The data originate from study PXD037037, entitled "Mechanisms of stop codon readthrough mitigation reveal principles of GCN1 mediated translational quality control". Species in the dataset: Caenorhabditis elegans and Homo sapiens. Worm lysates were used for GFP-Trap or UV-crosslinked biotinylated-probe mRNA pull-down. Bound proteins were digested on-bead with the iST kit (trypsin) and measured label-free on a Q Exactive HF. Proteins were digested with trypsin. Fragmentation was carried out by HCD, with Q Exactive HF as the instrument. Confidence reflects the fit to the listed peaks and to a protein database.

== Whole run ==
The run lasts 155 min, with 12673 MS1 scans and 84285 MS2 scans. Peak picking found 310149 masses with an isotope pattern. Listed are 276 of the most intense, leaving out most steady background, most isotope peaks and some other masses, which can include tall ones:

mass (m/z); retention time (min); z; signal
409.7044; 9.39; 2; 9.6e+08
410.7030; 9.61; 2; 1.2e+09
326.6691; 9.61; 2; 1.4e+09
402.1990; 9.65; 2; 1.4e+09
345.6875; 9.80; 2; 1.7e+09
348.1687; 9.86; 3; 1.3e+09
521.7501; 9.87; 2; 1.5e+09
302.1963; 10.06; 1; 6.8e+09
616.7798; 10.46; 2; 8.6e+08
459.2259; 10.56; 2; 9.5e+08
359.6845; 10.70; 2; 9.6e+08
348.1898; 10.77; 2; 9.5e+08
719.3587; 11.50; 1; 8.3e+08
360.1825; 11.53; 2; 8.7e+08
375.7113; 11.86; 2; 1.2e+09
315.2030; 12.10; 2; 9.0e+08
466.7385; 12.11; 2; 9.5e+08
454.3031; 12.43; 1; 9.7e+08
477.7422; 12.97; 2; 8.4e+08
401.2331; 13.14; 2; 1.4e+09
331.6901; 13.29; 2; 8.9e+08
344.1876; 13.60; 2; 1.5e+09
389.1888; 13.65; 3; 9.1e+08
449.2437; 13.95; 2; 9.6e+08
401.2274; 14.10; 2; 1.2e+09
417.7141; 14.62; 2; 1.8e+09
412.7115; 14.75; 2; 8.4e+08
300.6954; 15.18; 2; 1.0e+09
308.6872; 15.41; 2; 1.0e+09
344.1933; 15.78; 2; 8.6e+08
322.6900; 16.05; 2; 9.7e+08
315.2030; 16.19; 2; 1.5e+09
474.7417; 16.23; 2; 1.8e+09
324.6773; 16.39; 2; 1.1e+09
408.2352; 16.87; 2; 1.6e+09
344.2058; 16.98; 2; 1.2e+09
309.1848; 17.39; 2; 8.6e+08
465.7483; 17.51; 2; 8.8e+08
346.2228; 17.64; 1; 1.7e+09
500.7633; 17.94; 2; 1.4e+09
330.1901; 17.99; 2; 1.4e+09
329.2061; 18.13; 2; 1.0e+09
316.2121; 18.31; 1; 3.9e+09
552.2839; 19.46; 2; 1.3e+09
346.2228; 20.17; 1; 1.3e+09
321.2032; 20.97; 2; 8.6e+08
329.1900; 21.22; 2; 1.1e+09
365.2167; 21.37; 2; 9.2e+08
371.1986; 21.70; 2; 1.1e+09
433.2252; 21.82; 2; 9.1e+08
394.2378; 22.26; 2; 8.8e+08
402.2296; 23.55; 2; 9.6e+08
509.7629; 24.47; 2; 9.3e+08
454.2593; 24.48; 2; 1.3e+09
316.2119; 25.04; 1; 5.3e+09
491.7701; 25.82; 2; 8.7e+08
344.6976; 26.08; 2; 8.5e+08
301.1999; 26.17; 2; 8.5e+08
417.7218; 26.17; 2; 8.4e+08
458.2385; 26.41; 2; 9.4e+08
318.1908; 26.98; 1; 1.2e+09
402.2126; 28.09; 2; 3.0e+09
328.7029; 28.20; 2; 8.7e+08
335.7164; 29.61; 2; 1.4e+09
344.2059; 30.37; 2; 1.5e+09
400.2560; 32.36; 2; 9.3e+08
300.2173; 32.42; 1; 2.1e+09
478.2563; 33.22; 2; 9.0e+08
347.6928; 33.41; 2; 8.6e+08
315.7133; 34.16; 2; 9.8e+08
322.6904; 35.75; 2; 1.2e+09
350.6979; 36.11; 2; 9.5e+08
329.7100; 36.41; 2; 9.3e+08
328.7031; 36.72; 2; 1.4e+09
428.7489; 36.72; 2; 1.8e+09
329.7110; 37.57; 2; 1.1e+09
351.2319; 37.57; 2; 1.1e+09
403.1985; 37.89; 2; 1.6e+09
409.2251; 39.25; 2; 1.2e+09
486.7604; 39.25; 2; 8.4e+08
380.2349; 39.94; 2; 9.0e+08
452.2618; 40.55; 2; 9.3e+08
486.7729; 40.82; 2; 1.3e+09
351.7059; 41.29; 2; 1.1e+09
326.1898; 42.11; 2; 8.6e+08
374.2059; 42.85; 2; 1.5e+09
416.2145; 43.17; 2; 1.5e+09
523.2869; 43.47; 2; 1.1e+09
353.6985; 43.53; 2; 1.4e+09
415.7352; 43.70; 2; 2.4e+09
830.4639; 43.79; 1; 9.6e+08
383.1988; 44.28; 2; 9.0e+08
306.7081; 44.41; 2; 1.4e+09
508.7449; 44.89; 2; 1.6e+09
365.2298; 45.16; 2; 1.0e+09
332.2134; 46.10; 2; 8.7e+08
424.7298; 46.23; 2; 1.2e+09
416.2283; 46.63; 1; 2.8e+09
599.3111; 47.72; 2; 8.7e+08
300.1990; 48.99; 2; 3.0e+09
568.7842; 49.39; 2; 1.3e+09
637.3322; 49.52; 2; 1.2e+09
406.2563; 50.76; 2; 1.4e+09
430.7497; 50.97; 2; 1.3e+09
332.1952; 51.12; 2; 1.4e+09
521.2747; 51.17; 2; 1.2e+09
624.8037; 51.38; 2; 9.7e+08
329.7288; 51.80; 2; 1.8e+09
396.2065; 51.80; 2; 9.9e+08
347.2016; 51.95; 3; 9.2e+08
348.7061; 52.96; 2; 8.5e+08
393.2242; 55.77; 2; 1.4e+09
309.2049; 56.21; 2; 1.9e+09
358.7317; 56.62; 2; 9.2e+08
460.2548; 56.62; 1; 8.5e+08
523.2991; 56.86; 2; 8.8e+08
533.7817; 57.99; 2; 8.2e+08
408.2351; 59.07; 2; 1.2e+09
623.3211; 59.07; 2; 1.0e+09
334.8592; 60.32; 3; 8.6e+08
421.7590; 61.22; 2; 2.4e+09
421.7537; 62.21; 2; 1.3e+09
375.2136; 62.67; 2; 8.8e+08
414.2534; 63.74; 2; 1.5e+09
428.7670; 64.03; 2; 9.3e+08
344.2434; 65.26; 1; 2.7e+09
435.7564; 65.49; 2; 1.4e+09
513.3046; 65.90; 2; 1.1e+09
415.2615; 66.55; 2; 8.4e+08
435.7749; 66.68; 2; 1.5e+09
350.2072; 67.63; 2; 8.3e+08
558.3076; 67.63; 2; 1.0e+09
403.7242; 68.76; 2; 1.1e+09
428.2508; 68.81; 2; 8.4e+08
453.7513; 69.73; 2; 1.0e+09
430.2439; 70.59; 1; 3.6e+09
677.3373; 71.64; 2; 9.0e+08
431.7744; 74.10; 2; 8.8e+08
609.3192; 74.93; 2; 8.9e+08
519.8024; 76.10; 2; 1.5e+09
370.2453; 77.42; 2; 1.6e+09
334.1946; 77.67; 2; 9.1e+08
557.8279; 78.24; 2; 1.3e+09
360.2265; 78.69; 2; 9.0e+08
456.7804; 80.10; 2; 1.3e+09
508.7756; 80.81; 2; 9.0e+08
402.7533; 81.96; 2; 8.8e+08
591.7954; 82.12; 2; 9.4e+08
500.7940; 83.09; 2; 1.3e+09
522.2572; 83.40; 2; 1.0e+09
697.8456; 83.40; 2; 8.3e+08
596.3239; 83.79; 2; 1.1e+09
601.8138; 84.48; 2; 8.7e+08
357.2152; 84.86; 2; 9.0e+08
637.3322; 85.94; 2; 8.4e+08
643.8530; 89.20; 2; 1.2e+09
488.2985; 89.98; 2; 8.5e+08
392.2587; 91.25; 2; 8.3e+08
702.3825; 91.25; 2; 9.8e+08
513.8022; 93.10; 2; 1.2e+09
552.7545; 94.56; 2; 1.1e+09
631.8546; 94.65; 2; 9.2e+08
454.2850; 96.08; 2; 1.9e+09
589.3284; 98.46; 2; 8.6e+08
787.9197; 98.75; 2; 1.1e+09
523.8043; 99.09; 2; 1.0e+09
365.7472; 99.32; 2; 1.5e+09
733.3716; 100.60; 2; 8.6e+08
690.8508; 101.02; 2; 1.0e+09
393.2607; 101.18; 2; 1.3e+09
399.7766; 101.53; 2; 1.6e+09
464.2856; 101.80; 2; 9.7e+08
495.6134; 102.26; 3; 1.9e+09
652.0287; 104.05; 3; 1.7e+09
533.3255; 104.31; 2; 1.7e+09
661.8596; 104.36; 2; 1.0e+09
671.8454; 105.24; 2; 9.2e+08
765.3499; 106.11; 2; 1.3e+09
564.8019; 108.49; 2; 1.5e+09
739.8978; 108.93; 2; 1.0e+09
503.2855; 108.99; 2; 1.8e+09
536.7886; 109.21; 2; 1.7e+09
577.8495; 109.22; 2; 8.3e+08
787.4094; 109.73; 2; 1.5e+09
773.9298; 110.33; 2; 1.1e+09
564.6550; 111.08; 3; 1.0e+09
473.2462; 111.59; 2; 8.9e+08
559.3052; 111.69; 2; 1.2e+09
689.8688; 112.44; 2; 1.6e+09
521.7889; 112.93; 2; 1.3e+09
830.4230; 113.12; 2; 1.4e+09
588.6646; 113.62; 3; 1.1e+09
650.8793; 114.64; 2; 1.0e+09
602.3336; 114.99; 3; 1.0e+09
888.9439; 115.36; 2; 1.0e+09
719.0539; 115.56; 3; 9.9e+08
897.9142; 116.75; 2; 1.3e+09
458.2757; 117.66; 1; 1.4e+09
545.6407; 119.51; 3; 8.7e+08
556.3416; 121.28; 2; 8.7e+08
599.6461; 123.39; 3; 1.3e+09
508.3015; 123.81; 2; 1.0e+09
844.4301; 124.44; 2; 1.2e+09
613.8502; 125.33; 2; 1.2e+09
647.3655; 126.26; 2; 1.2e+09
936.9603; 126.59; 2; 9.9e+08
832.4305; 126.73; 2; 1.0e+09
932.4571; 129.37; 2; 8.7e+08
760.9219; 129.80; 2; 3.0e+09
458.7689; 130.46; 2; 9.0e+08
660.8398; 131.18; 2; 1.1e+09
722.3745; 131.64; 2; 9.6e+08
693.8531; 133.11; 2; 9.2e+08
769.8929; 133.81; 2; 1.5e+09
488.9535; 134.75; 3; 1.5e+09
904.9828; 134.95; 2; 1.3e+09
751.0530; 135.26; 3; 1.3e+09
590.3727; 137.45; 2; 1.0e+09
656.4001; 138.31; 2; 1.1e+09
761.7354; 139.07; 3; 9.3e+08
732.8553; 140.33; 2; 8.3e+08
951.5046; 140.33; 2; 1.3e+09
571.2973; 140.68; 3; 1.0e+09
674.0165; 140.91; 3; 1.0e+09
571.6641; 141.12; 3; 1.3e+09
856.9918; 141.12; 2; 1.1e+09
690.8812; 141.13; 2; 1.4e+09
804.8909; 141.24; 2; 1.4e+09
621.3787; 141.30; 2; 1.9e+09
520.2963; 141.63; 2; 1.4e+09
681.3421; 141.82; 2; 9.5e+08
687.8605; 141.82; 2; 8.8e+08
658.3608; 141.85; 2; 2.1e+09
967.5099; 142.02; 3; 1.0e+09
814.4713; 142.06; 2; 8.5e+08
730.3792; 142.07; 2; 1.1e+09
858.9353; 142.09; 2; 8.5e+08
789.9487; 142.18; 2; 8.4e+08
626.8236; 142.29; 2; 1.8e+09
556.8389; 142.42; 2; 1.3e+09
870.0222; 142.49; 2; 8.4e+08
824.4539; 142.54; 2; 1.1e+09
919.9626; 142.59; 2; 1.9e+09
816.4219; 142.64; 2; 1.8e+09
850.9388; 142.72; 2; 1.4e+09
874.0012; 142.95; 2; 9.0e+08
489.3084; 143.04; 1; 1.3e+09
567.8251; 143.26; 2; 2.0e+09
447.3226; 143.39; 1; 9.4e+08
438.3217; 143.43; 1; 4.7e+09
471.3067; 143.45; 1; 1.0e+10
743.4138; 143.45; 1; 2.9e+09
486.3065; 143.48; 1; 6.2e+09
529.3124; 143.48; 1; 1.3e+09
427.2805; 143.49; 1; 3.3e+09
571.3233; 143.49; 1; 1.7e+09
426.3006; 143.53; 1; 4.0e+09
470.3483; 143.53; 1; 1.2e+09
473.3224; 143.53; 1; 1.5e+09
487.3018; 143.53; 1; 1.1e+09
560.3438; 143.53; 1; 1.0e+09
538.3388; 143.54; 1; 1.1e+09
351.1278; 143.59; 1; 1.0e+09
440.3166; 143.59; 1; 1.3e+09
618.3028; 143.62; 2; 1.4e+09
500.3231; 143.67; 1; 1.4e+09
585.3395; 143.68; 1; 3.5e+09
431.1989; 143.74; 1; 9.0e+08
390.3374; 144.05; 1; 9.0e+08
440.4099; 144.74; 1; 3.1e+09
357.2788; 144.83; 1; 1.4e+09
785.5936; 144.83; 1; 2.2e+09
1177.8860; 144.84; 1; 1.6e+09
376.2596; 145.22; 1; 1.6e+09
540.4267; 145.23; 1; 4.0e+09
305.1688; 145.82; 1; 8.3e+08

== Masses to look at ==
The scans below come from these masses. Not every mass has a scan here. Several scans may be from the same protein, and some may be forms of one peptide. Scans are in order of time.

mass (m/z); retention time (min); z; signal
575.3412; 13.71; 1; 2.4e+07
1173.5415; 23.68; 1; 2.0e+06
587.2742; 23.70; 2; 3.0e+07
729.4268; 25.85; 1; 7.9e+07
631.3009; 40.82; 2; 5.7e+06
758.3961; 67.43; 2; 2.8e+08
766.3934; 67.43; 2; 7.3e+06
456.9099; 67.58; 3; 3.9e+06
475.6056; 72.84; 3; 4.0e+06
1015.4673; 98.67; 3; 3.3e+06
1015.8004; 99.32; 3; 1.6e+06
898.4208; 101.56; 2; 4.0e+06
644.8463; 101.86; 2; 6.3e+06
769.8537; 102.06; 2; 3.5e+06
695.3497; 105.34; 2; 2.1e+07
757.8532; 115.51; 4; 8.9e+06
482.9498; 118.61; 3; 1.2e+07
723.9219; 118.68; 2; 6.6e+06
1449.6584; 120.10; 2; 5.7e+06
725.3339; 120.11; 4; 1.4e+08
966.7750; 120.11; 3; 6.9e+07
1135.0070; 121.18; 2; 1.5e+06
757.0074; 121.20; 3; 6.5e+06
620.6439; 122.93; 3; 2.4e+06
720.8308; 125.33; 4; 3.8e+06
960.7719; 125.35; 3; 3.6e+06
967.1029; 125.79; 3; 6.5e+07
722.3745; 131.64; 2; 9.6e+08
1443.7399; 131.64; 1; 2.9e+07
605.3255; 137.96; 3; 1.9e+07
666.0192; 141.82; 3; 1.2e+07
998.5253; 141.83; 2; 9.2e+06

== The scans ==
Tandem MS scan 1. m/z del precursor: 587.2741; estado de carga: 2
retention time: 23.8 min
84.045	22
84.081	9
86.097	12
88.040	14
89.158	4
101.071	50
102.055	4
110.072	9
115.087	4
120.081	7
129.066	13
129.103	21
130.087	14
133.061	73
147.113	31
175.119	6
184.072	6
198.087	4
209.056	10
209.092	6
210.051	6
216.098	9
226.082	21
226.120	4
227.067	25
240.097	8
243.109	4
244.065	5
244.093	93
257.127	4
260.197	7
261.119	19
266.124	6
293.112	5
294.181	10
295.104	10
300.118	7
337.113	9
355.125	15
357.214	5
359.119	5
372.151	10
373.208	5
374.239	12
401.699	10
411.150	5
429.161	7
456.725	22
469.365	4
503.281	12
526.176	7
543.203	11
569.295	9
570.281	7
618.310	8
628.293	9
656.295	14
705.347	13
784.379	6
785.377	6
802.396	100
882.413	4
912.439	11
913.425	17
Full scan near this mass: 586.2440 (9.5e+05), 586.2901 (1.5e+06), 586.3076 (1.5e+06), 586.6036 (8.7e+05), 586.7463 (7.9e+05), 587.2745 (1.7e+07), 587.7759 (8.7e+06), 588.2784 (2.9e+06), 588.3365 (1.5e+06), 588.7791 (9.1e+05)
Peak assignments:
y1 147.113
y2 260.197
y3 374.239
y4 503.281
y5 618.310
y6 705.347
y7 802.396
y7++ 401.699
b2 244.093
b3 372.151
y1-H2O 129.103
y1-NH3 130.087
y3-NH3 357.214
y7-H2O 784.379
y8-H2O 912.439
y8-NH3 913.425
y8-H2O++ 456.725
b2-H2O 226.082
b2-NH3 227.067
b3-NH3 355.125
a1 88.040
a2 216.098
internal-QP 226.120
internal-PSD 300.118
internal-DEN 359.119
internal-PSDE 429.161
internal-PSDEN 543.203
imm(E-H2O) 84.045
imm(K-NH3) 84.081
imm(L/I) 86.097
imm(Q) 101.071
imm(E) 102.055
y7-H2O isotope 785.377
Proposed peptide: DQQPSDENLK
ID confidence: 0.99
Alternatives: none in contention
From: Dolichyl-diphosphooligosaccharide--protein glycosyltransferase subunit 2 (ostd-1, P91390)

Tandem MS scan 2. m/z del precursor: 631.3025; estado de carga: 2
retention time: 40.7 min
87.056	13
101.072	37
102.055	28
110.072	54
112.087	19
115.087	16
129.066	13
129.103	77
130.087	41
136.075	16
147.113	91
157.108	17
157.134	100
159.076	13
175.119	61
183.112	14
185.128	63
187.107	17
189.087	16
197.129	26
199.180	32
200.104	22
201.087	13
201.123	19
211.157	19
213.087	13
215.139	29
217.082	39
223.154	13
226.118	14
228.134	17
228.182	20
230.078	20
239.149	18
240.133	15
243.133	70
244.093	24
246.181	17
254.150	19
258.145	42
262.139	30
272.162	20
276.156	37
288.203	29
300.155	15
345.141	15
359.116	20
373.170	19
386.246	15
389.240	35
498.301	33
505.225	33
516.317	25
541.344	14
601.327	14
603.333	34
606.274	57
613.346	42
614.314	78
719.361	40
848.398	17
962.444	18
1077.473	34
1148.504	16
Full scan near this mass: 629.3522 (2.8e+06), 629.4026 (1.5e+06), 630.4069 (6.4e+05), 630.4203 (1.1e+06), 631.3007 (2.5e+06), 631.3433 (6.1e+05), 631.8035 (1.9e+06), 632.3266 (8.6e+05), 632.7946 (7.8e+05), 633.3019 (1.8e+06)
Peak assignments:
y1 147.113
y2 262.139
y4 505.225
y5 606.274
y6 719.361
y7 848.398
y8 962.444
y9 1077.473
y10 1148.504
b2 185.128
b3 300.155
y1-H2O 129.103
y1-NH3 130.087
y3-H2O 373.170
a2 157.134
a3 272.162
internal-TNE 345.141
imm(N) 87.056
imm(E) 102.055
Proposed peptide: LADNELTNEDK
ID confidence: 0.99
Alternatives: none in contention
From: Ethanolamine-phosphate phospho-lyase homolog 1 (eppl-1, P91408)

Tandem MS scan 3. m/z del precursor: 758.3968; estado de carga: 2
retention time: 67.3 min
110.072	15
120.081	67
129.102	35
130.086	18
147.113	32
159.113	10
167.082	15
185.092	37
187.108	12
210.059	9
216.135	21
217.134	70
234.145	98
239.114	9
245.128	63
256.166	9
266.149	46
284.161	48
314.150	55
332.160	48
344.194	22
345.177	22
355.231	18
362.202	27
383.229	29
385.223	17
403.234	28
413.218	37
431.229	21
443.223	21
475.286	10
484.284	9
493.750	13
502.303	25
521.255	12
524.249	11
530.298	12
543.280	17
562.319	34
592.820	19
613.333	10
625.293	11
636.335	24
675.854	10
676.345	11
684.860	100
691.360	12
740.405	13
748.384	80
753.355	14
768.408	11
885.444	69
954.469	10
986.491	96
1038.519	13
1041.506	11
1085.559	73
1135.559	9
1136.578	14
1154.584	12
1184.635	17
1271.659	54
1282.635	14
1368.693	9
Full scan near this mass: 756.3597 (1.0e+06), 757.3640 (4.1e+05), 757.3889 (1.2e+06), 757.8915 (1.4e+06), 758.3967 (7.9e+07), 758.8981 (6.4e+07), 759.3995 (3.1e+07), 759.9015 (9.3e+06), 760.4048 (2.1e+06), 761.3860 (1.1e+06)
Peak assignments:
y1 147.113
y2 234.145
y3 362.202
y4 475.286
y5 562.319
y6 691.360
y7 748.384
y8 885.444
y8++ 443.223
y9 986.491
y9++ 493.750
y10 1085.559
y10++ 543.280
y11 1184.635
y11++ 592.820
y12 1271.659
y12++ 636.335
y13++ 684.860
b2 245.128
b3 332.160
b4 431.229
b5 530.298
b7 768.408
b8++ 413.218
b9 954.469
b10 1041.506
b10++ 521.255
b11 1154.584
b12 1282.635
y1-H2O 129.102
y1-NH3 130.086
y2-H2O 216.135
y3-H2O 344.194
y3-NH3 345.177
y13-H2O++ 675.854
b3-H2O 314.150
b6-H2O 613.333
b11-H2O 1136.578
a2 217.134
a4 403.234
a5 502.303
a7 740.405
internal-SV-CO 159.113
internal-PS-H2O 167.082
internal-PS 185.092
internal-SV 187.108
internal-TH 239.114
internal-PSV-H2O 266.149
internal-PSV 284.161
internal-PSVV 383.229
imm(H) 110.072
imm(F) 120.081
Proposed peptide: FPSVVTHGESLQSK
ID confidence: 0.99
Alternatives: none in contention
From: Large ribosomal subunit protein uL1 (rpl-10a, Q9N4I4)

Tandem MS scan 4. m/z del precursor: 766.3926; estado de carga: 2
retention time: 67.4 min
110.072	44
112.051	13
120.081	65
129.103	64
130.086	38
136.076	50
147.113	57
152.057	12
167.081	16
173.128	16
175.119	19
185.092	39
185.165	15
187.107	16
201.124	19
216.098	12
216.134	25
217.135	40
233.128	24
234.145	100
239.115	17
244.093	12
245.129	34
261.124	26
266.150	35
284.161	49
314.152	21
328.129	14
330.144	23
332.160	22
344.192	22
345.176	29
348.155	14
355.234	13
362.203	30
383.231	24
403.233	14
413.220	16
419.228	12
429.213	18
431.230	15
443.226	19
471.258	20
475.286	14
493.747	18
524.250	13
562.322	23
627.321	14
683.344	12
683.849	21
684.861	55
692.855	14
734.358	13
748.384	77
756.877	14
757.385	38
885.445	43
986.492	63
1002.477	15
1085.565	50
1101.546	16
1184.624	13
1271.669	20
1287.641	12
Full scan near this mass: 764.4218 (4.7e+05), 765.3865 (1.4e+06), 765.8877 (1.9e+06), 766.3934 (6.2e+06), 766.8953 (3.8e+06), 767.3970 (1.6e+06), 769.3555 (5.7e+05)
Against scan 3, this peptide measures about 15.99 Da heavier. The peaks in common include that scan's y7, y8, y8++, y9, y9++, y10, y11 and y12. Moved by the same mass, divided by the ion's charge: scan 3's b2 to 261.124, b3 to 348.155, y13++ to 692.855.
Peak assignments:
y1 147.113
y2 234.145
y3 362.203
y4 475.286
y5 562.322
y7 748.384
y8 885.445
y8++ 443.226
y9 986.492
y9++ 493.747
y10 1085.565
y11 1184.624
y12 1271.669
y13++ 692.855
b2 261.124
b3 348.155
y1-H2O 129.103
y1-NH3 130.086
y2-H2O 216.134
y3-H2O 344.192
y3-NH3 345.176
y12-H2O++ 627.321
y13-H2O++ 683.849
b3-H2O 330.144
b4-H2O 429.213
a2 233.128
precursor-H2O++ 757.385
internal-VT-CO 173.128
internal-SV 187.107
internal-VT 201.124
internal-QS 216.098
internal-TH 239.115
imm(H) 110.072
imm(F) 120.081
Proposed peptide: FP[Oxidation]SVVTHGESLQSK
ID confidence: 0.70
Alternatives: none in contention
From: Large ribosomal subunit protein uL1 (rpl-10a, Q9N4I4), if the peptide is right

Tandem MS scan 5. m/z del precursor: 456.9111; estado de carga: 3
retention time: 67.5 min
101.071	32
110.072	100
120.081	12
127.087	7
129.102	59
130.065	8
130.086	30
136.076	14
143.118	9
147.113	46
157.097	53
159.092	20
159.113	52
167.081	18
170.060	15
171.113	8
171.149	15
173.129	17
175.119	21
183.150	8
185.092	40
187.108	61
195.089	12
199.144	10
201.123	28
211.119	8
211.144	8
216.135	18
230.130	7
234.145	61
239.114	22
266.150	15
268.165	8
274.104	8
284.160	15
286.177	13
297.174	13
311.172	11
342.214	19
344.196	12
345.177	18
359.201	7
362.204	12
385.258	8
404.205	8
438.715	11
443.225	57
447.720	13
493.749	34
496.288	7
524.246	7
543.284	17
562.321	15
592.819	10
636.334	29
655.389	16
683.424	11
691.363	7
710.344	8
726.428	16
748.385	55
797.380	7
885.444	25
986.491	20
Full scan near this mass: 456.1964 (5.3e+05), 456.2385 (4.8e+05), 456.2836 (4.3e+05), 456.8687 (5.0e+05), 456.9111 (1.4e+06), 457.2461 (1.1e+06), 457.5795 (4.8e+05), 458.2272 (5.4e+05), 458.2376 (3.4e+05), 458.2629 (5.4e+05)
Relative to scan 3, this peptide measures about 147.07 Da lighter. The peaks in common include that scan's y7, y8, y8++, y9, y9++, y10++, y11++ and y12++. Shifted by that mass, divided by the ion's charge: scan 3's b3 to 185.092 (b2 here), b4 to 284.160 (b3 here), b10++ to 447.720 (b9++ here).
Peak assignments:
y1 147.113
y2 234.145
y3 362.204
y5 562.321
y6 691.363
y7 748.385
y8 885.444
y8++ 443.225
y9 986.491
y9++ 493.749
y10++ 543.284
y11++ 592.819
y12++ 636.334
b2 185.092
b3 284.160
b6++ 311.172
b8++ 404.205
b9++ 447.720
y1-H2O 129.102
y1-NH3 130.086
y2-H2O 216.135
y3-H2O 344.196
y3-NH3 345.177
b2-H2O 167.081
b3-H2O 266.150
b9-H2O++ 438.715
a2 157.097
internal-SV-CO 159.113
internal-VV-CO 171.149
internal-VT-CO 173.129
internal-SV 187.108
internal-HG 195.089
internal-VV 199.144
internal-VT 201.123
internal-TH-CO 211.119
internal-TH 239.114
internal-SVV-H2O 268.165
internal-GES 274.104
internal-SVV 286.177
imm(Q) 101.071
imm(H) 110.072
Proposed peptide: PSVVTHGESLQSK
ID confidence: 0.99
Alternatives: none in contention
From: Large ribosomal subunit protein uL1 (rpl-10a, Q9N4I4)

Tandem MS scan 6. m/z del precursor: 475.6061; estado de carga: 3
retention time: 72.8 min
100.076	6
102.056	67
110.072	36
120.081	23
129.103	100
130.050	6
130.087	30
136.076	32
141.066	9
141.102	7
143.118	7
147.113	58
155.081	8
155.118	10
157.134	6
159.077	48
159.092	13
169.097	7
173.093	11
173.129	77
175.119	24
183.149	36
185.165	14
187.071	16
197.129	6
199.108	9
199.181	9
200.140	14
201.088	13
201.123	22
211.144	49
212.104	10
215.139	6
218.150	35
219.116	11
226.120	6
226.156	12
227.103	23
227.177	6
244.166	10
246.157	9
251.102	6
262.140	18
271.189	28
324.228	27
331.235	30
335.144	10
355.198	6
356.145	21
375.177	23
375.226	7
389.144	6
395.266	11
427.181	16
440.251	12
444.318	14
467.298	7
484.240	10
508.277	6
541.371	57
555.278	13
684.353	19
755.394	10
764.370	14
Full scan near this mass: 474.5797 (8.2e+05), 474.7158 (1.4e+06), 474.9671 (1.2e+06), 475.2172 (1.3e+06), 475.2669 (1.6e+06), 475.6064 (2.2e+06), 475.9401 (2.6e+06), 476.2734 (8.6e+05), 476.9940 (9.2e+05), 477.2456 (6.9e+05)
Peak assignments: none
Proposed peptide: no reliable match

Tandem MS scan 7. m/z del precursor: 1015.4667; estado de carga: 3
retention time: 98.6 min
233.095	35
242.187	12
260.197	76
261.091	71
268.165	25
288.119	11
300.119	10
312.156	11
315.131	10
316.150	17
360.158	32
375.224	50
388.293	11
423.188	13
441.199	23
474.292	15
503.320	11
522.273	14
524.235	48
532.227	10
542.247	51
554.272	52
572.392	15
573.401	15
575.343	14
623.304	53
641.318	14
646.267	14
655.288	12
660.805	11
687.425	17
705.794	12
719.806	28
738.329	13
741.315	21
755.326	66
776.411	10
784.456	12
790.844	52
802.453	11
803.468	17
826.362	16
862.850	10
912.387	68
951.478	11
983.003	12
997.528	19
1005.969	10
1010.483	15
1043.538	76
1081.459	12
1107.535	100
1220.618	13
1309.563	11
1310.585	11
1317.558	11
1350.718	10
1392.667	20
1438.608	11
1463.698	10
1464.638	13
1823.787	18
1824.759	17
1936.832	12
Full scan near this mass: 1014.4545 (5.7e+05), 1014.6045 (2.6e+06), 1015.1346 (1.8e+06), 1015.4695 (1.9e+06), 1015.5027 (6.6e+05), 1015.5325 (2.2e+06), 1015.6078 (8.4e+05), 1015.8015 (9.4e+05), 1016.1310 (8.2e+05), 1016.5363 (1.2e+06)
Peak assignments:
y3 388.293
y4 503.320
y7 776.411
y9 1010.483
y10 1107.535
y10++ 554.272
y11 1220.618
y13 1392.667
y14 1463.698
b9 1081.459
b11 1309.563
b11++ 655.288
b12 1438.608
b12++ 719.806
b13++ 755.326
b14++ 790.844
b15++ 826.362
b17++ 912.387
y10-CH4SO 1043.538
y10-CH4SO++ 522.273
b9-H2O++ 532.227
internal-AAGD 315.131
Proposed peptide: VC[Carbamidomethyl]VFGDQ[Deamidated]HHLDEAAAGDIPSM[Oxidation]SADDLKK selected as M+1
ID confidence: 0.90
Alternatives: none in contention
From: Large ribosomal subunit protein uL1 (rpl-10a, Q9N4I4)

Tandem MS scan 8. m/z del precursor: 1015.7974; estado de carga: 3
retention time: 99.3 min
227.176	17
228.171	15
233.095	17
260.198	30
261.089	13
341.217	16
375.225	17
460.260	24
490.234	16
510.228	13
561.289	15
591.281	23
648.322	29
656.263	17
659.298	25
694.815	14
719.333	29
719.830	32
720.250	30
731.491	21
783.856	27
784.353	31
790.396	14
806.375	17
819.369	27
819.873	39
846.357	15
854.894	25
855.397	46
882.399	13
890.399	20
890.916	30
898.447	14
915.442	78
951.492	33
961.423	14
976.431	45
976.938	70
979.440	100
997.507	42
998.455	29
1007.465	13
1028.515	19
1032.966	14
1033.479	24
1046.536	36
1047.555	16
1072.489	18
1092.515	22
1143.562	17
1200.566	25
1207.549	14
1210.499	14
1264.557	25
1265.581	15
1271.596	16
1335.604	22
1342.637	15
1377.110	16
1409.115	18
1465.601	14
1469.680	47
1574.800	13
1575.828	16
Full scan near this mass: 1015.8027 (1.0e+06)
Peak assignments:
y2 260.198
y3 375.225
y5 561.289
y6 648.322
y8 882.399
y9 979.440
y10 1092.515
y11 1207.549
y12 1264.557
y13 1335.604
b2 228.171
b7 806.375
b9 1072.489
b12++ 719.333
b13++ 783.856
b14++ 819.369
b15++ 854.894
b16++ 890.399
b18++ 976.431
b19++ 1032.966
y9-CH4SO 915.442
y9-H2O 961.423
y13-H2O++ 659.298
y14-H2O++ 694.815
b12++ isotope 719.830
b13++ isotope 784.353
b14++ isotope 819.873
b15++ isotope 855.397
b18++ isotope 976.938
Proposed peptide: KVC[Carbamidomethyl]VFGDQ[Deamidated]HHLDEAAAGDIPSM[Oxidation]SADDLK selected as M+2
ID confidence: 0.90
Alternatives: none in contention
From: Large ribosomal subunit protein uL1 (rpl-10a, Q9N4I4)

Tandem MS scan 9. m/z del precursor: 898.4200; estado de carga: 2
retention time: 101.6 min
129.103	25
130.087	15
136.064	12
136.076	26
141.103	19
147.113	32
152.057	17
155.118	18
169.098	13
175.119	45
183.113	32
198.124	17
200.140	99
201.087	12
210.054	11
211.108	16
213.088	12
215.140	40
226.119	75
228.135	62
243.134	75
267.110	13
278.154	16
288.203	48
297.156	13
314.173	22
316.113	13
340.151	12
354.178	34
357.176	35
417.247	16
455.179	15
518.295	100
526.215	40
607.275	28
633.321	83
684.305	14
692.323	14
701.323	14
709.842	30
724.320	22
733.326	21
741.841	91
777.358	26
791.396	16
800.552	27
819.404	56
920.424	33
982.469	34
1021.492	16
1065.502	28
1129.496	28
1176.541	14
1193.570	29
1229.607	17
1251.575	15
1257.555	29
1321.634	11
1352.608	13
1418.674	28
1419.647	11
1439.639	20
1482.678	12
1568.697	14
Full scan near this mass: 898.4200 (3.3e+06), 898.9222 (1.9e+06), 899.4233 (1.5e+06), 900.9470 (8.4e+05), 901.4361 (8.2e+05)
Peak assignments:
y1 147.113
y2 278.154
y5 607.275
y7 791.396
y9 1021.492
y11 1251.575
y12 1352.608
y13 1439.639
y14 1568.697
b2 228.135
b3 357.176
y1-H2O 129.103
y1-NH3 130.087
b2-NH3 211.108
b3-NH3 340.151
a2 200.140
internal-EAI 314.173
Proposed peptide: NLESTTETEAIAEEMK
ID confidence: 0.99
Alternatives: none in contention
From: Ral GTPase-activating protein subunit alpha/beta N-terminal domain-containing protein (hgap-2, A0A1I6CM66)

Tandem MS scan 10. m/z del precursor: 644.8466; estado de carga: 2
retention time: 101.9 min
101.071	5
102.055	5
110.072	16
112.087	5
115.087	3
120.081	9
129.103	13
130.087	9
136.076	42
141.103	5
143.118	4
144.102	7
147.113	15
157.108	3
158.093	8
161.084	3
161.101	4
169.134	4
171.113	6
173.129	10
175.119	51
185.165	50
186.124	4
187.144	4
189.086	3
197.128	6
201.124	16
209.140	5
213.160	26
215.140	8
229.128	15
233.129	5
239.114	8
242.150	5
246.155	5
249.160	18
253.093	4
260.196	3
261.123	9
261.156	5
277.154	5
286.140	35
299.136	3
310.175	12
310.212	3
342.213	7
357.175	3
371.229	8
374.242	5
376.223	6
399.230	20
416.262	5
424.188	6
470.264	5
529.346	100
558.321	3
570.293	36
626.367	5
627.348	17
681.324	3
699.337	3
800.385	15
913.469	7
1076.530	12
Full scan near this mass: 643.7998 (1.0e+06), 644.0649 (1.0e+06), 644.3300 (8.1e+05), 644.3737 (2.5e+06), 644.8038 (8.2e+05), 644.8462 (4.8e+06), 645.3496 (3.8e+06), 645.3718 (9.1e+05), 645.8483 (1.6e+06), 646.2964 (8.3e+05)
Peak assignments:
y1 147.113
y2 310.175
y4 570.293
y5 699.337
y6 800.385
y7 913.469
y8 1076.530
b2 213.160
b3 376.223
y1-H2O 129.103
y1-NH3 130.087
y5-H2O 681.324
a2 185.165
internal-PYY 424.188
imm(E) 102.055
imm(Y) 136.076
Proposed peptide: LVYITEPYYK
ID confidence: 0.99
Alternatives: none in contention
From: Probable 5-hydroxyisourate hydrolase R09H10.3 (R09H10.3, Q21882)

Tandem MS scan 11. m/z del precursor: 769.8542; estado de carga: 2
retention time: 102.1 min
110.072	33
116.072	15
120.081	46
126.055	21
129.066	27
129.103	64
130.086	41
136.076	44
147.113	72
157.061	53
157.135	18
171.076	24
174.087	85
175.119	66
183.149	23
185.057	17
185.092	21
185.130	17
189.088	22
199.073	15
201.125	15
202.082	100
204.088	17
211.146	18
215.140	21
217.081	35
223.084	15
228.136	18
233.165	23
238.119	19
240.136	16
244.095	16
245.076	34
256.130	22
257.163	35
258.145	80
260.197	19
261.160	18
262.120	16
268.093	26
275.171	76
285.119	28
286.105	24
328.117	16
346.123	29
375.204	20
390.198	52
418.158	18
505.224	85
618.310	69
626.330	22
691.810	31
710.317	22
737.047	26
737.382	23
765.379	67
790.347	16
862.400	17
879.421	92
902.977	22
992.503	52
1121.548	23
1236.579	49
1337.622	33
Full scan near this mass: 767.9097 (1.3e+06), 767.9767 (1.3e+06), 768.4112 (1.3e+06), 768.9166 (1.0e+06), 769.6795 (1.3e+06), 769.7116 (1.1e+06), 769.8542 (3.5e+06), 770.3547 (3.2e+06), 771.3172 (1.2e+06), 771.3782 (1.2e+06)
Peak assignments:
y1 147.113
y2 275.171
y3 390.198
y4 505.224
y5 618.310
y6 765.379
y7 879.421
y8 992.503
y9 1121.548
y10 1236.579
y11 1337.622
b2 202.082
b4 418.158
y1-H2O 129.103
y1-NH3 130.086
y2-H2O 257.163
y2-NH3 258.145
y7-NH3 862.400
b2-NH3 185.057
b3-H2O 285.119
b3-NH3 286.105
a2 174.087
internal-ST-H2O 171.076
internal-ST 189.088
internal-TD-H2O 199.073
internal-TD 217.081
internal-LN 228.136
internal-FL-CO 233.165
internal-DQ 244.095
internal-DE 245.076
internal-FL 261.160
internal-NF 262.120
internal-TDE-H2O 328.117
internal-TDE 346.123
internal-LNF 375.204
imm(F) 120.081
Proposed peptide: NSTDELNFLDDQK
ID confidence: 0.99
Alternatives: none in contention
From: Nuclear Pore complex Protein (npp-3, Q21436)

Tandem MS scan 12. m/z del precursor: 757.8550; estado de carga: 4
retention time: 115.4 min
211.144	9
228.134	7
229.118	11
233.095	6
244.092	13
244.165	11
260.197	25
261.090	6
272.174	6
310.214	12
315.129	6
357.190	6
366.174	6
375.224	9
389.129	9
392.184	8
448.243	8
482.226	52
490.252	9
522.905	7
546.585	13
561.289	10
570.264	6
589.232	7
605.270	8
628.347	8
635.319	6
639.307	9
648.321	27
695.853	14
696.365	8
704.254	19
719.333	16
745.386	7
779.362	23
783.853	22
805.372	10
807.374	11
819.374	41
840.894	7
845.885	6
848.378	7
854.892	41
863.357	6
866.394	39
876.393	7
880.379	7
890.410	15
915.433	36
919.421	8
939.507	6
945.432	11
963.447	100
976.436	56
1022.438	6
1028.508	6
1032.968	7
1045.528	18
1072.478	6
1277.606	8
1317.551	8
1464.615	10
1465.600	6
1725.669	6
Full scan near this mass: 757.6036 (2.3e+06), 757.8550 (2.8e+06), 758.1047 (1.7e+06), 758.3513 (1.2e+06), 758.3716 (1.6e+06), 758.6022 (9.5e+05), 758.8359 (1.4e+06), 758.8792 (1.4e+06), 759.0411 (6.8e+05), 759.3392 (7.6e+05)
Peak assignments:
y2 260.197
y3 375.224
y4 490.252
y5 561.289
y6 648.321
y7 779.362
y8 866.394
y9 963.447
y9++ 482.226
b12++ 719.333
b13++ 783.853
b13+++ 522.905
b14++ 819.374
b14+++ 546.585
b15++ 854.892
b15+++ 570.264
b16++ 890.410
b18++ 976.436
b19++ 1032.968
y8-H2O 848.378
y9-H2O 945.432
b2-NH3 211.144
b15-H2O++ 845.885
internal-LD 229.118
internal-AGD 244.092
internal-AAGD 315.129
internal-HLD 366.174
internal-SADD 389.129
internal-PSMSAD 589.232
Proposed peptide: KVC[Carbamidomethyl]VFGDQ[Deamidated]HHLDEAAAGDIPSMSADDLK selected as M+1
ID confidence: 0.90
Alternatives: none in contention
From: Large ribosomal subunit protein uL1 (rpl-10a, Q9N4I4)

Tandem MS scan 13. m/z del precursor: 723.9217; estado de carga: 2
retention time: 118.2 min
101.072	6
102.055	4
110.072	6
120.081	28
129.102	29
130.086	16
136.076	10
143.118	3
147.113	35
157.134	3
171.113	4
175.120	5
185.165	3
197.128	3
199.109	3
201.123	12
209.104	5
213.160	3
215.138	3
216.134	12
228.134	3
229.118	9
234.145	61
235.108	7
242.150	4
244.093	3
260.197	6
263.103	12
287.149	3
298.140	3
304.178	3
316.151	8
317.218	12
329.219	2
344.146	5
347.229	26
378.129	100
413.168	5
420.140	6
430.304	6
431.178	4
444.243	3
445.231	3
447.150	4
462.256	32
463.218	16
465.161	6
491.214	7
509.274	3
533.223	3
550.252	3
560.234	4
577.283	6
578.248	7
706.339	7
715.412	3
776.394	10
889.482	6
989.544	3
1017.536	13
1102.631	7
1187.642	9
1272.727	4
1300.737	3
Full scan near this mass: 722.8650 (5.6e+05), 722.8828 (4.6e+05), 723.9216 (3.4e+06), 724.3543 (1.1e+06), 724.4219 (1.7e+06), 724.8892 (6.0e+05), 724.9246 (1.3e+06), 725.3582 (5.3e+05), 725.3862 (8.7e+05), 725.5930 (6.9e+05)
Peak assignments:
y1 147.113
y2 260.197
y3 317.218
y4 430.304
b2 304.178
b6 776.394
b7 889.482
b8 1017.536
b8++ 509.274
b10 1187.642
b11 1300.737
y1-H2O 129.102
y1-NH3 130.086
b2-NH3 287.149
a8 989.544
a11 1272.727
precursor-NH3++ 715.412
imm(Q) 101.072
imm(E) 102.055
imm(F) 120.081
Proposed peptide: FRETIELQIGLK
ID confidence: 0.99
Alternatives: none in contention
From: Large ribosomal subunit protein uL1 (rpl-10a, Q9N4I4)

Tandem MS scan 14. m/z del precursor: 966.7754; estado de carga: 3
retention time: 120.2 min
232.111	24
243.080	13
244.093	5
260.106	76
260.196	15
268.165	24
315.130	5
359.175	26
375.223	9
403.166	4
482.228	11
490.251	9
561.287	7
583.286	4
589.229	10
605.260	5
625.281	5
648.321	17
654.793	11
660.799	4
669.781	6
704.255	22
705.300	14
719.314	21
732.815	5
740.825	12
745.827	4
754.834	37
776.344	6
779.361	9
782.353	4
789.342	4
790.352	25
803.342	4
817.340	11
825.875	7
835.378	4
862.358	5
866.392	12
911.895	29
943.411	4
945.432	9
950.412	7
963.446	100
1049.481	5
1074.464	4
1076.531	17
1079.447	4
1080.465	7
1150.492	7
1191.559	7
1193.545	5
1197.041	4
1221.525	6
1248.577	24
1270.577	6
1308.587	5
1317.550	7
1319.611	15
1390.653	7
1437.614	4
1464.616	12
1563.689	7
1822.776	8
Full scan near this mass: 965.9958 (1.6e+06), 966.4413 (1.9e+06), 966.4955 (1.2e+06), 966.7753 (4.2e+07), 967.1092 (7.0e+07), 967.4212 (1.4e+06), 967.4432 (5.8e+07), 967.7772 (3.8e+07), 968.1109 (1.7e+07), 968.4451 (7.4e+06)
Peak assignments:
y2 260.196
y3 375.223
y4 490.251
y5 561.287
y6 648.321
y7 779.361
y8 866.392
y9 963.446
y9++ 482.228
y10 1076.531
y11 1191.559
y12 1248.577
y13 1319.611
y14 1390.653
y23++ 1197.041
y24++ 1270.577
b2 260.106
b3 359.175
b8 943.411
b9 1080.465
b10 1193.545
b11 1308.587
b11++ 654.793
b12 1437.614
b12++ 719.314
b13++ 754.834
b14++ 790.352
b15++ 825.875
b17 1822.776
b17++ 911.895
y9-H2O 945.432
b13-H2O++ 745.827
a2 232.111
internal-DQ 244.093
internal-AAGD 315.130
internal-PSMS 403.166
internal-PSMSAD 589.229
Proposed peptide: VC[Carbamidomethyl]VFGDQHHLDEAAAGDIPSMSADDLK
ID confidence: 0.99
Alternatives: none in contention
From: Large ribosomal subunit protein uL1 (rpl-10a, Q9N4I4)

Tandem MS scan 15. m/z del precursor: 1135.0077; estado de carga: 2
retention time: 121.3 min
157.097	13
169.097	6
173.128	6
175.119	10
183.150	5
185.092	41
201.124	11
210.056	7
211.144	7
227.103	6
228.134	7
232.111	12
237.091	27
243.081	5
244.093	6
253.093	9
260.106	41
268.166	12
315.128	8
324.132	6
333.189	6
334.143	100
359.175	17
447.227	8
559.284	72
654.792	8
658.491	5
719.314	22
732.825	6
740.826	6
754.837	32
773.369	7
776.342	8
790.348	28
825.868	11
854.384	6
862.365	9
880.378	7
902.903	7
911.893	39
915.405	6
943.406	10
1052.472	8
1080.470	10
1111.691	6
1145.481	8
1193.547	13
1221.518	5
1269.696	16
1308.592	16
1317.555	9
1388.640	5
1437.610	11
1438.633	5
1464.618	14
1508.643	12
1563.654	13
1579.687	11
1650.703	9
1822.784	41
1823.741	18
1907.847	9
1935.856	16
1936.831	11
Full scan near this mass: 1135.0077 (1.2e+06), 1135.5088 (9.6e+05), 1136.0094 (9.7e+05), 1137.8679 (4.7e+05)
Against scan 14, the neutral mass is about 629.30 Da lighter. Shared peaks include that scan's b11++, b12, b12++, b13++, b14++, b15++, b17 and b17++. Moved by the same mass: scan 14's y8 to 237.091 (y2 here), y9 to 334.143 (y3 here), y10 to 447.227 (y4 here).
Peak assignments:
y2 237.091
y3 334.143
y4 447.227
b2 260.106
b3 359.175
b8 943.406
b9 1080.470
b10 1193.547
b11 1308.592
b11++ 654.792
b12 1437.610
b12++ 719.314
b13 1508.643
b13++ 754.837
b14 1579.687
b14++ 790.348
b15 1650.703
b15++ 825.868
b16++ 854.384
b17 1822.784
b17++ 911.893
b18 1935.856
b17-H2O++ 902.903
a2 232.111
a9 1052.472
internal-PS-CO 157.097
internal-IP-CO 183.150
internal-PS 185.092
internal-IP 211.144
internal-DQ 244.093
internal-AAGD 315.128
Proposed peptide: VC[Carbamidomethyl]VFGDQHHLDEAAAGDIPSM
ID confidence: 0.99
Alternatives: none in contention
From: Large ribosomal subunit protein uL1 (rpl-10a, Q9N4I4)

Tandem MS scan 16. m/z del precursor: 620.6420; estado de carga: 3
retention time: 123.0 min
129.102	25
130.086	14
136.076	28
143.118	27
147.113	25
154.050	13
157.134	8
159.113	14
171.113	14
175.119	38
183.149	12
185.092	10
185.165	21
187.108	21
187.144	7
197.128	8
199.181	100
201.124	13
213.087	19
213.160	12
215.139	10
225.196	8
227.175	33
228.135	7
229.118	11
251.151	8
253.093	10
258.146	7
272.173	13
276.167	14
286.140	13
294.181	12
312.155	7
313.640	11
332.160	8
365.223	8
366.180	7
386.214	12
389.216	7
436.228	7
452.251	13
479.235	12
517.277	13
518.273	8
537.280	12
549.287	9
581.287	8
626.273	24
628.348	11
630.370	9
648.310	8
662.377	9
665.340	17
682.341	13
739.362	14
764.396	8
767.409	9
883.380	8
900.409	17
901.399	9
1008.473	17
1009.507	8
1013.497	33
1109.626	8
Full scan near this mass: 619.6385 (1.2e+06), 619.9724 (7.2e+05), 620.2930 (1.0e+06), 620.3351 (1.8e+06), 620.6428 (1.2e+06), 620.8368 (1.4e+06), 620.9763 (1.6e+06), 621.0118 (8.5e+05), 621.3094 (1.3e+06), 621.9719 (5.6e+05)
Peak assignments:
y1 175.119
y4 436.228
y5 537.280
y6 665.340
y7 764.396
y9 1008.473
b5 479.235
b6 626.273
b6++ 313.640
b7 739.362
y6-NH3 648.310
y12-H2O++ 682.341
Proposed peptide: NHGGLM[Oxidation]IIDEVQTGFGR
ID confidence: 0.99
Alternatives: none in contention
From: Ethanolamine-phosphate phospho-lyase homolog 1 (eppl-1, P91408)

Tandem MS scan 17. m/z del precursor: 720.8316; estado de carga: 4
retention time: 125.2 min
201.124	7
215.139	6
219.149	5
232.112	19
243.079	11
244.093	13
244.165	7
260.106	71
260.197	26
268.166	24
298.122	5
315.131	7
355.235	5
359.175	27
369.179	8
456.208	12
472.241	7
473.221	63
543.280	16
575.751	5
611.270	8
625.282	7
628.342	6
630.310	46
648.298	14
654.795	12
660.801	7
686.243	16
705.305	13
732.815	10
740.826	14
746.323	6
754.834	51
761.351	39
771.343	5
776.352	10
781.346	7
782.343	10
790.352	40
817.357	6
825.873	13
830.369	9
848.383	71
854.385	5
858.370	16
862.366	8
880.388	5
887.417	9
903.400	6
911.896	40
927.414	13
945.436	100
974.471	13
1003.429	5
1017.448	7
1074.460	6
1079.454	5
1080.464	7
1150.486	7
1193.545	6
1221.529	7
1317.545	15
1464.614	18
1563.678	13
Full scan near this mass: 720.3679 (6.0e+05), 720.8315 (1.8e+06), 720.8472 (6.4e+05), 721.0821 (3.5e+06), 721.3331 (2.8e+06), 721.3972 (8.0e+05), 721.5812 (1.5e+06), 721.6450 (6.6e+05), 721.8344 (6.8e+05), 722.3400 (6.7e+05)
Peak assignments:
y2 260.197
y4 472.241
y5 543.280
y6 630.310
y7 761.351
y8 848.383
y9 945.436
y9++ 473.221
b2 260.106
b3 359.175
b9 1080.464
b10 1193.545
b11++ 654.795
b13++ 754.834
b14++ 790.352
b15++ 825.873
b16++ 854.385
b17++ 911.896
y8-H2O 830.369
b13-NH3++ 746.323
b14-H2O++ 781.346
b15-NH3++ 817.357
a2 232.112
internal-DQ 244.093
internal-AAGD 315.131
Proposed peptide: VC[Carbamidomethyl]VFGDQHHLDEAAAGDIPSMSAD[Dehydrated]DLK
ID confidence: 0.45
Alternatives: VC[Carbamidomethyl]VFGDQHHLDEAAAGDIPSMSADD[Dehydrated]LK, 0.45
From: Large ribosomal subunit protein uL1 (rpl-10a, Q9N4I4)

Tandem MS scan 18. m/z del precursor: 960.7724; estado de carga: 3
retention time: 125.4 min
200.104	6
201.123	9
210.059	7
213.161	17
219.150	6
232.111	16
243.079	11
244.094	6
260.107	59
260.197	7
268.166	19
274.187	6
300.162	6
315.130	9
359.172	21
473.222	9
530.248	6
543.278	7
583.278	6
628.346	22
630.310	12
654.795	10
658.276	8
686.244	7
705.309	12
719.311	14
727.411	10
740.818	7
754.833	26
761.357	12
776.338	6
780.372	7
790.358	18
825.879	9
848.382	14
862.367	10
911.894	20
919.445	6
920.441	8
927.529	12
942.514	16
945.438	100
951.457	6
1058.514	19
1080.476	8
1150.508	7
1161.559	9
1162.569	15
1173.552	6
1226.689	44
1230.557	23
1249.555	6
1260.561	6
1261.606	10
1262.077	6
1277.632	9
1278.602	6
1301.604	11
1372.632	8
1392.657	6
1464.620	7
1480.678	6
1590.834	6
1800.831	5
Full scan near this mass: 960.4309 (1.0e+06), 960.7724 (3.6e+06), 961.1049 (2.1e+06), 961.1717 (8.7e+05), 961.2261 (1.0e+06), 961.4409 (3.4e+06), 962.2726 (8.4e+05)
Peak assignments:
y2 260.197
y5 543.278
y6 630.310
y7 761.357
y8 848.382
y9 945.438
y9++ 473.222
y10 1058.514
y11 1173.552
y12 1230.557
y13 1301.604
y14 1372.632
y18 1800.831
b2 260.107
b3 359.172
b9 1080.476
b11++ 654.795
b12++ 719.311
b13++ 754.833
b14++ 790.358
b15++ 825.879
b17++ 911.894
y22-H2O++ 1150.508
a2 232.111
internal-AAG 200.104
internal-DQ 244.094
internal-AAGD 315.130
Proposed peptide: VC[Carbamidomethyl]VFGDQHHLDEAAAGDIPSMSAD[Dehydrated]DLK
ID confidence: 0.40
Alternatives: VC[Carbamidomethyl]VFGDQHHLDEAAAGDIPSMSADD[Dehydrated]LK, 0.40
From: Large ribosomal subunit protein uL1 (rpl-10a, Q9N4I4)

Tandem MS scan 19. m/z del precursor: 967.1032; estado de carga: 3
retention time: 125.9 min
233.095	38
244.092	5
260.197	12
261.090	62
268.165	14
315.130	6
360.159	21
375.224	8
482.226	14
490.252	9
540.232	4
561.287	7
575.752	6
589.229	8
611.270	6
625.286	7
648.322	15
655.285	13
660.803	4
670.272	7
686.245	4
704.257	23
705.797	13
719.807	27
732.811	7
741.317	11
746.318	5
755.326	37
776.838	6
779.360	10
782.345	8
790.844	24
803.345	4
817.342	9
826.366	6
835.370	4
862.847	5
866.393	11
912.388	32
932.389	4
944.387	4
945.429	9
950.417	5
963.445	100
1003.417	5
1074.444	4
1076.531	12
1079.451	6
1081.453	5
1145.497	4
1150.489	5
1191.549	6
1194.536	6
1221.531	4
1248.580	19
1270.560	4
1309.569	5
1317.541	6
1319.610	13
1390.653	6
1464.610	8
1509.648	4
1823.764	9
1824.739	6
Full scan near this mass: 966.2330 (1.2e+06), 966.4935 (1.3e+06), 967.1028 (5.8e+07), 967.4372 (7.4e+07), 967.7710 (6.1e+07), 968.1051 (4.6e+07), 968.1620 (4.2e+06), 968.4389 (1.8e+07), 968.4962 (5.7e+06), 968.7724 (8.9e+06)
Peak assignments: none
Proposed peptide: not identified

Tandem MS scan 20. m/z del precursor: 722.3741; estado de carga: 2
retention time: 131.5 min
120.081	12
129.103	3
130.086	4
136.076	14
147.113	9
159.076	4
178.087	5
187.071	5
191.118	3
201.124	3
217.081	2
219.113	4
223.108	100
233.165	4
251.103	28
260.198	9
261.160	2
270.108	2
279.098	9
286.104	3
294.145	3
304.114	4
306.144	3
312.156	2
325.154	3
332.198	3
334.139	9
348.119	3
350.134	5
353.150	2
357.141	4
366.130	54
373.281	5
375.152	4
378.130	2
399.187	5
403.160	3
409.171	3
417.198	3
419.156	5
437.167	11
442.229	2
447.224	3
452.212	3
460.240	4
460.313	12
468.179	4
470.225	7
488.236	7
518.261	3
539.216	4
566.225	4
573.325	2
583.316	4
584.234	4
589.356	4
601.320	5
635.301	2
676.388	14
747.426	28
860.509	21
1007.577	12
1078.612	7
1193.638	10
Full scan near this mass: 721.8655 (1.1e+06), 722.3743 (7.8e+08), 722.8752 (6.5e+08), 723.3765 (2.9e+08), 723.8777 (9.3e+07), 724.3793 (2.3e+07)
Peak assignments:
y1 147.113
y2 260.198
y3 373.281
y4 460.313
y5 589.356
y6 676.388
y7 747.426
y8 860.509
y9 1007.577
y10 1078.612
y11 1193.638
b2 251.103
b3 366.130
b4 437.167
b5 584.234
y1-H2O 129.103
y1-NH3 130.086
b3-H2O 348.119
b4-H2O 419.156
b5-H2O 566.225
a2 223.108
a4 409.171
internal-AS 159.076
internal-DA 187.071
internal-AF-CO 191.118
internal-SL 201.124
internal-SE 217.081
internal-AF 219.113
internal-FI-CO 233.165
internal-FI 261.160
internal-YD 279.098
internal-SES-H2O 286.104
internal-SES 304.114
internal-AFI 332.198
internal-DAF 334.139
internal-YDA 350.134
internal-ASES 375.152
internal-SESL 417.198
internal-DAFI 447.224
imm(F) 120.081
imm(Y) 136.076
Proposed peptide: SYDAFIASESLIK
ID confidence: 0.99
Alternatives: none in contention
From: Large ribosomal subunit protein uL1 (rpl-10a, Q9N4I4)

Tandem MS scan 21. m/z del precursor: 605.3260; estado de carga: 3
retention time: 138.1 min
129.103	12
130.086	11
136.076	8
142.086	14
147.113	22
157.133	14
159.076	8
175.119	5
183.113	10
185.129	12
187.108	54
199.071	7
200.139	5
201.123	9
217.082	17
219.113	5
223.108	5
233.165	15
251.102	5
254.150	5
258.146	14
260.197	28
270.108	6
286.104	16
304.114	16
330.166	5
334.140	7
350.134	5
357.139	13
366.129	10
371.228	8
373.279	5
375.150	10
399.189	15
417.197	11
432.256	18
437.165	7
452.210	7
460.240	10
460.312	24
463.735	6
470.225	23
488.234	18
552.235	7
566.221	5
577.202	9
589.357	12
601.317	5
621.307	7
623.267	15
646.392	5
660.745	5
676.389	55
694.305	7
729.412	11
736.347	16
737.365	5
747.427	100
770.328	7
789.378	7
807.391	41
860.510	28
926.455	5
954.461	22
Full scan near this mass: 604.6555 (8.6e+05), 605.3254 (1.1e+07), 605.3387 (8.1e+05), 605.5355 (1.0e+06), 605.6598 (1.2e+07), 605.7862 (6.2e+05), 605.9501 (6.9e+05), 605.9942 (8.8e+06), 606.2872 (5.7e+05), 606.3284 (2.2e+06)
Relative to scan 20, the neutral mass is about 370.22 Da heavier. The peaks in common include scan 20's y1, y2, y3, y4, y5, y6, y7 and y8. Moved by the same mass: that scan's b3 to 736.347 (b6 here), b4 to 807.391 (b7 here), b5 to 954.461 (b8 here).
Peak assignments:
y1 147.113
y2 260.197
y3 373.279
y4 460.312
y5 589.357
y6 676.389
y7 747.427
y8 860.510
b2 185.129
b3 371.228
b6 736.347
b7 807.391
b8 954.461
y1-H2O 129.103
y1-NH3 130.086
y7-H2O 729.412
b7-H2O 789.378
a2 157.133
internal-AS 159.076
internal-SL-H2O 183.113
internal-SE-H2O 199.071
internal-SL 201.123
internal-SE 217.082
internal-AF 219.113
internal-SY-CO 223.108
internal-SY 251.102
internal-AK[Carboxymethyl] 258.146
internal-SES-H2O 286.104
internal-SES 304.114
internal-ESL 330.166
internal-DAF 334.140
internal-YDA 350.134
internal-SYD 366.129
internal-ASES 375.150
internal-SESL 417.197
internal-SYDA 437.165
internal-K[Carboxymethyl]SYD 552.235
imm(Y) 136.076
Proposed peptide: LAK[Carboxymethyl]SYDAFIASESLIK
ID confidence: 0.75
Alternatives: none in contention
From: Large ribosomal subunit protein uL1 (rpl-10a, Q9N4I4), if the peptide is right

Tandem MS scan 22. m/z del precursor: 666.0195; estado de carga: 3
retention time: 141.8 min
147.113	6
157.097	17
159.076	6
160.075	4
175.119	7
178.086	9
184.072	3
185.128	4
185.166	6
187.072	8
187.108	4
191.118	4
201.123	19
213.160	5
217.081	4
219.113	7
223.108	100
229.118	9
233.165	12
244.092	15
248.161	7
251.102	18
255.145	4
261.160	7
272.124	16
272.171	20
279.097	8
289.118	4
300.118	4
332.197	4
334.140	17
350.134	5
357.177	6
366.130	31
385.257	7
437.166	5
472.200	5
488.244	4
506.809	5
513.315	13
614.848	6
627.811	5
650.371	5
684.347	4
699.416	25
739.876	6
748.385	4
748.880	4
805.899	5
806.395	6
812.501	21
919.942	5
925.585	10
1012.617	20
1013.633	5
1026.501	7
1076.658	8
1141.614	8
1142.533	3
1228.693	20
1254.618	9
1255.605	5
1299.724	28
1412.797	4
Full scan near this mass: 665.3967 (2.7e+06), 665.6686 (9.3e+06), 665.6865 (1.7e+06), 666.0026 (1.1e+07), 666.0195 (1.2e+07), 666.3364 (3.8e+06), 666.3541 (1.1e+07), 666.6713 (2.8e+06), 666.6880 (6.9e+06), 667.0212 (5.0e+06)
Against scan 20, the neutral mass is about 552.30 Da heavier. The peaks in common include that scan's b2, b3 and b4. Shifted by that mass: scan 20's y1 to 699.416 (y5 here), y2 to 812.501 (y6 here), y3 to 925.585 (y7 here), y4 to 1012.617 (y8 here), y6 to 1228.693 (y10 here).
Peak assignments:
y1 175.119
y2 272.171
y3 385.257
y4 513.315
y5 699.416
y6 812.501
y7 925.585
y8 1012.617
y8++ 506.809
y10 1228.693
y10++ 614.848
y11 1299.724
y11++ 650.371
y12 1412.797
b2 251.102
b3 366.130
b4 437.166
b14++ 806.395
y2-NH3 255.145
a2 223.108
internal-AS 159.076
internal-IA 185.128
internal-DA 187.072
internal-AF-CO 191.118
internal-SL 201.123
internal-SE 217.081
internal-AF 219.113
internal-FI-CO 233.165
internal-FI 261.160
internal-YD 279.097
internal-AFI 332.197
internal-DAF 334.140
internal-YDA 350.134
Proposed peptide: SYDAFIASESLIK[Carboxymethyl]QIPR
ID confidence: 0.75
Alternatives: none in contention
From: Large ribosomal subunit protein uL1 (rpl-10a, Q9N4I4), if the peptide is right

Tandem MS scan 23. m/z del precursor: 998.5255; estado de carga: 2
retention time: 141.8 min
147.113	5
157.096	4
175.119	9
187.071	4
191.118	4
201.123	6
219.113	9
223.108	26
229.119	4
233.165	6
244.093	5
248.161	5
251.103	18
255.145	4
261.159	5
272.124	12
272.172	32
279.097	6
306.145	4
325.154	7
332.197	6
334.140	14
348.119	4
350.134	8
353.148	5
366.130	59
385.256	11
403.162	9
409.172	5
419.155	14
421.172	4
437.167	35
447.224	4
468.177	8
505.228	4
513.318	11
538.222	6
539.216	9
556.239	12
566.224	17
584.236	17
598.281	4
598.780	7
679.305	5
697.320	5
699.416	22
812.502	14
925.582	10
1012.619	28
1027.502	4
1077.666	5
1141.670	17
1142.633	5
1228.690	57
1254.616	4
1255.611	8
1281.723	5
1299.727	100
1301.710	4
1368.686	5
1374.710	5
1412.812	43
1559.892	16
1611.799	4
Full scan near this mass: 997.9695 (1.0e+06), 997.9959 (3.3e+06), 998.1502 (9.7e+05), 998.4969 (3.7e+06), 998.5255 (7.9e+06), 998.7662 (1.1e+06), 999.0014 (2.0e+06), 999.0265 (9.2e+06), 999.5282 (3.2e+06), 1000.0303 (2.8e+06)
Compared with scan 20, this peptide measures about 552.30 Da heavier. Shared peaks include scan 20's b2, b3, b4 and b5. Shifted by that mass: that scan's y1 to 699.416 (y5 here), y2 to 812.502 (y6 here), y3 to 925.582 (y7 here), y4 to 1012.619 (y8 here), y6 to 1228.690 (y10 here).
Peak assignments:
y1 175.119
y2 272.172
y3 385.256
y4 513.318
y5 699.416
y6 812.502
y7 925.582
y8 1012.619
y10 1228.690
y11 1299.727
y12 1412.812
y13 1559.892
b2 251.103
b3 366.130
b4 437.167
b5 584.236
b6 697.320
b14 1611.799
y2-NH3 255.145
y11-H2O 1281.723
b3-H2O 348.119
b4-H2O 419.155
b5-H2O 566.224
b6-H2O 679.305
a2 223.108
a4 409.172
a5 556.239
internal-DA 187.071
internal-AF-CO 191.118
internal-SL 201.123
internal-AF 219.113
internal-FI-CO 233.165
internal-FI 261.159
internal-YD 279.097
internal-AFI 332.197
internal-DAF 334.140
internal-YDA 350.134
internal-DAFI 447.224
Proposed peptide: SYDAFIASESLIK[Carboxymethyl]QIPR
ID confidence: 0.75
Alternatives: none in contention
From: Large ribosomal subunit protein uL1 (rpl-10a, Q9N4I4), if the peptide is right

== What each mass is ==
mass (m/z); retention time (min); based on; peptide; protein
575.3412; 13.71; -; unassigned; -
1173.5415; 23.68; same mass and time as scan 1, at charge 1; DQQPSDENLK; ostd-1
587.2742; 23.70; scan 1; DQQPSDENLK; ostd-1
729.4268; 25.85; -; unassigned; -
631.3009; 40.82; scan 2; LADNELTNEDK; eppl-1
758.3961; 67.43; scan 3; FPSVVTHGESLQSK; rpl-10a
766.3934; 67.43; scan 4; FP[Oxidation]SVVTHGESLQSK (uncertain); rpl-10a, if the peptide is right
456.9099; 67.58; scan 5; PSVVTHGESLQSK; rpl-10a
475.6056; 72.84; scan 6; unassigned; -
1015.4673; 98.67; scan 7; VC[Carbamidomethyl]VFGDQ[Deamidated]HHLDEAAAGDIPSM[Oxidation]SADDLKK selected as M+1; rpl-10a
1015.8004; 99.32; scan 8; KVC[Carbamidomethyl]VFGDQ[Deamidated]HHLDEAAAGDIPSM[Oxidation]SADDLK selected as M+2; rpl-10a
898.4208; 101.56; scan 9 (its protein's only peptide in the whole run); NLESTTETEAIAEEMK; hgap-2 (rests on one peptide)
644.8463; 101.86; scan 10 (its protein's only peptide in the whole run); LVYITEPYYK; R09H10.3 (rests on one peptide)
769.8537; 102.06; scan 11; NSTDELNFLDDQK; npp-3
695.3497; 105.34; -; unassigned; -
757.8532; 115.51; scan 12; KVC[Carbamidomethyl]VFGDQ[Deamidated]HHLDEAAAGDIPSMSADDLK selected as M+1; rpl-10a
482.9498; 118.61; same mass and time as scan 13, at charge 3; FRETIELQIGLK; rpl-10a
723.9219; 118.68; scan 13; FRETIELQIGLK; rpl-10a
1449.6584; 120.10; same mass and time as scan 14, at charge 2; VC[Carbamidomethyl]VFGDQHHLDEAAAGDIPSMSADDLK; rpl-10a
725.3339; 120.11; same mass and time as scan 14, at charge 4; VC[Carbamidomethyl]VFGDQHHLDEAAAGDIPSMSADDLK; rpl-10a
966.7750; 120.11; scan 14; VC[Carbamidomethyl]VFGDQHHLDEAAAGDIPSMSADDLK; rpl-10a
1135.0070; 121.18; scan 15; VC[Carbamidomethyl]VFGDQHHLDEAAAGDIPSM; rpl-10a
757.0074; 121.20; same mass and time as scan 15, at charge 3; VC[Carbamidomethyl]VFGDQHHLDEAAAGDIPSM; rpl-10a
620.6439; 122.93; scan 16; NHGGLM[Oxidation]IIDEVQTGFGR; eppl-1
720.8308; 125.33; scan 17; VC[Carbamidomethyl]VFGDQHHLDEAAAGDIPSMSAD[Dehydrated]DLK (site uncertain); rpl-10a
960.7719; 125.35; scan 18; VC[Carbamidomethyl]VFGDQHHLDEAAAGDIPSMSAD[Dehydrated]DLK (site uncertain); rpl-10a
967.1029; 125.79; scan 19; unassigned; -
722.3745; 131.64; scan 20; SYDAFIASESLIK; rpl-10a
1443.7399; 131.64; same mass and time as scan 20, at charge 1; SYDAFIASESLIK; rpl-10a
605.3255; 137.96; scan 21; LAK[Carboxymethyl]SYDAFIASESLIK (uncertain); rpl-10a, if the peptide is right
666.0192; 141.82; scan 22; SYDAFIASESLIK[Carboxymethyl]QIPR (uncertain); rpl-10a, if the peptide is right
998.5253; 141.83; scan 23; SYDAFIASESLIK[Carboxymethyl]QIPR (uncertain); rpl-10a, if the peptide is right

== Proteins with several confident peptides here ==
- Scans 2 and 16: 2 peptides of Ethanolamine-phosphate phospho-lyase homolog 1 (eppl-1, P91408). These scans cover residues 200-210 and 267-283 of its 467 residues.
- Scans 3, 5, 7, 8, 12, 13, 14, 15, 17, 18 and 20: 8 peptides of Large ribosomal subunit protein uL1 (rpl-10a, Q9N4I4). These scans cover residues 27-38, 63-91, 105-117 and 133-146 of its 216 residues. Scans 4, 21, 22 and 23 may belong here too.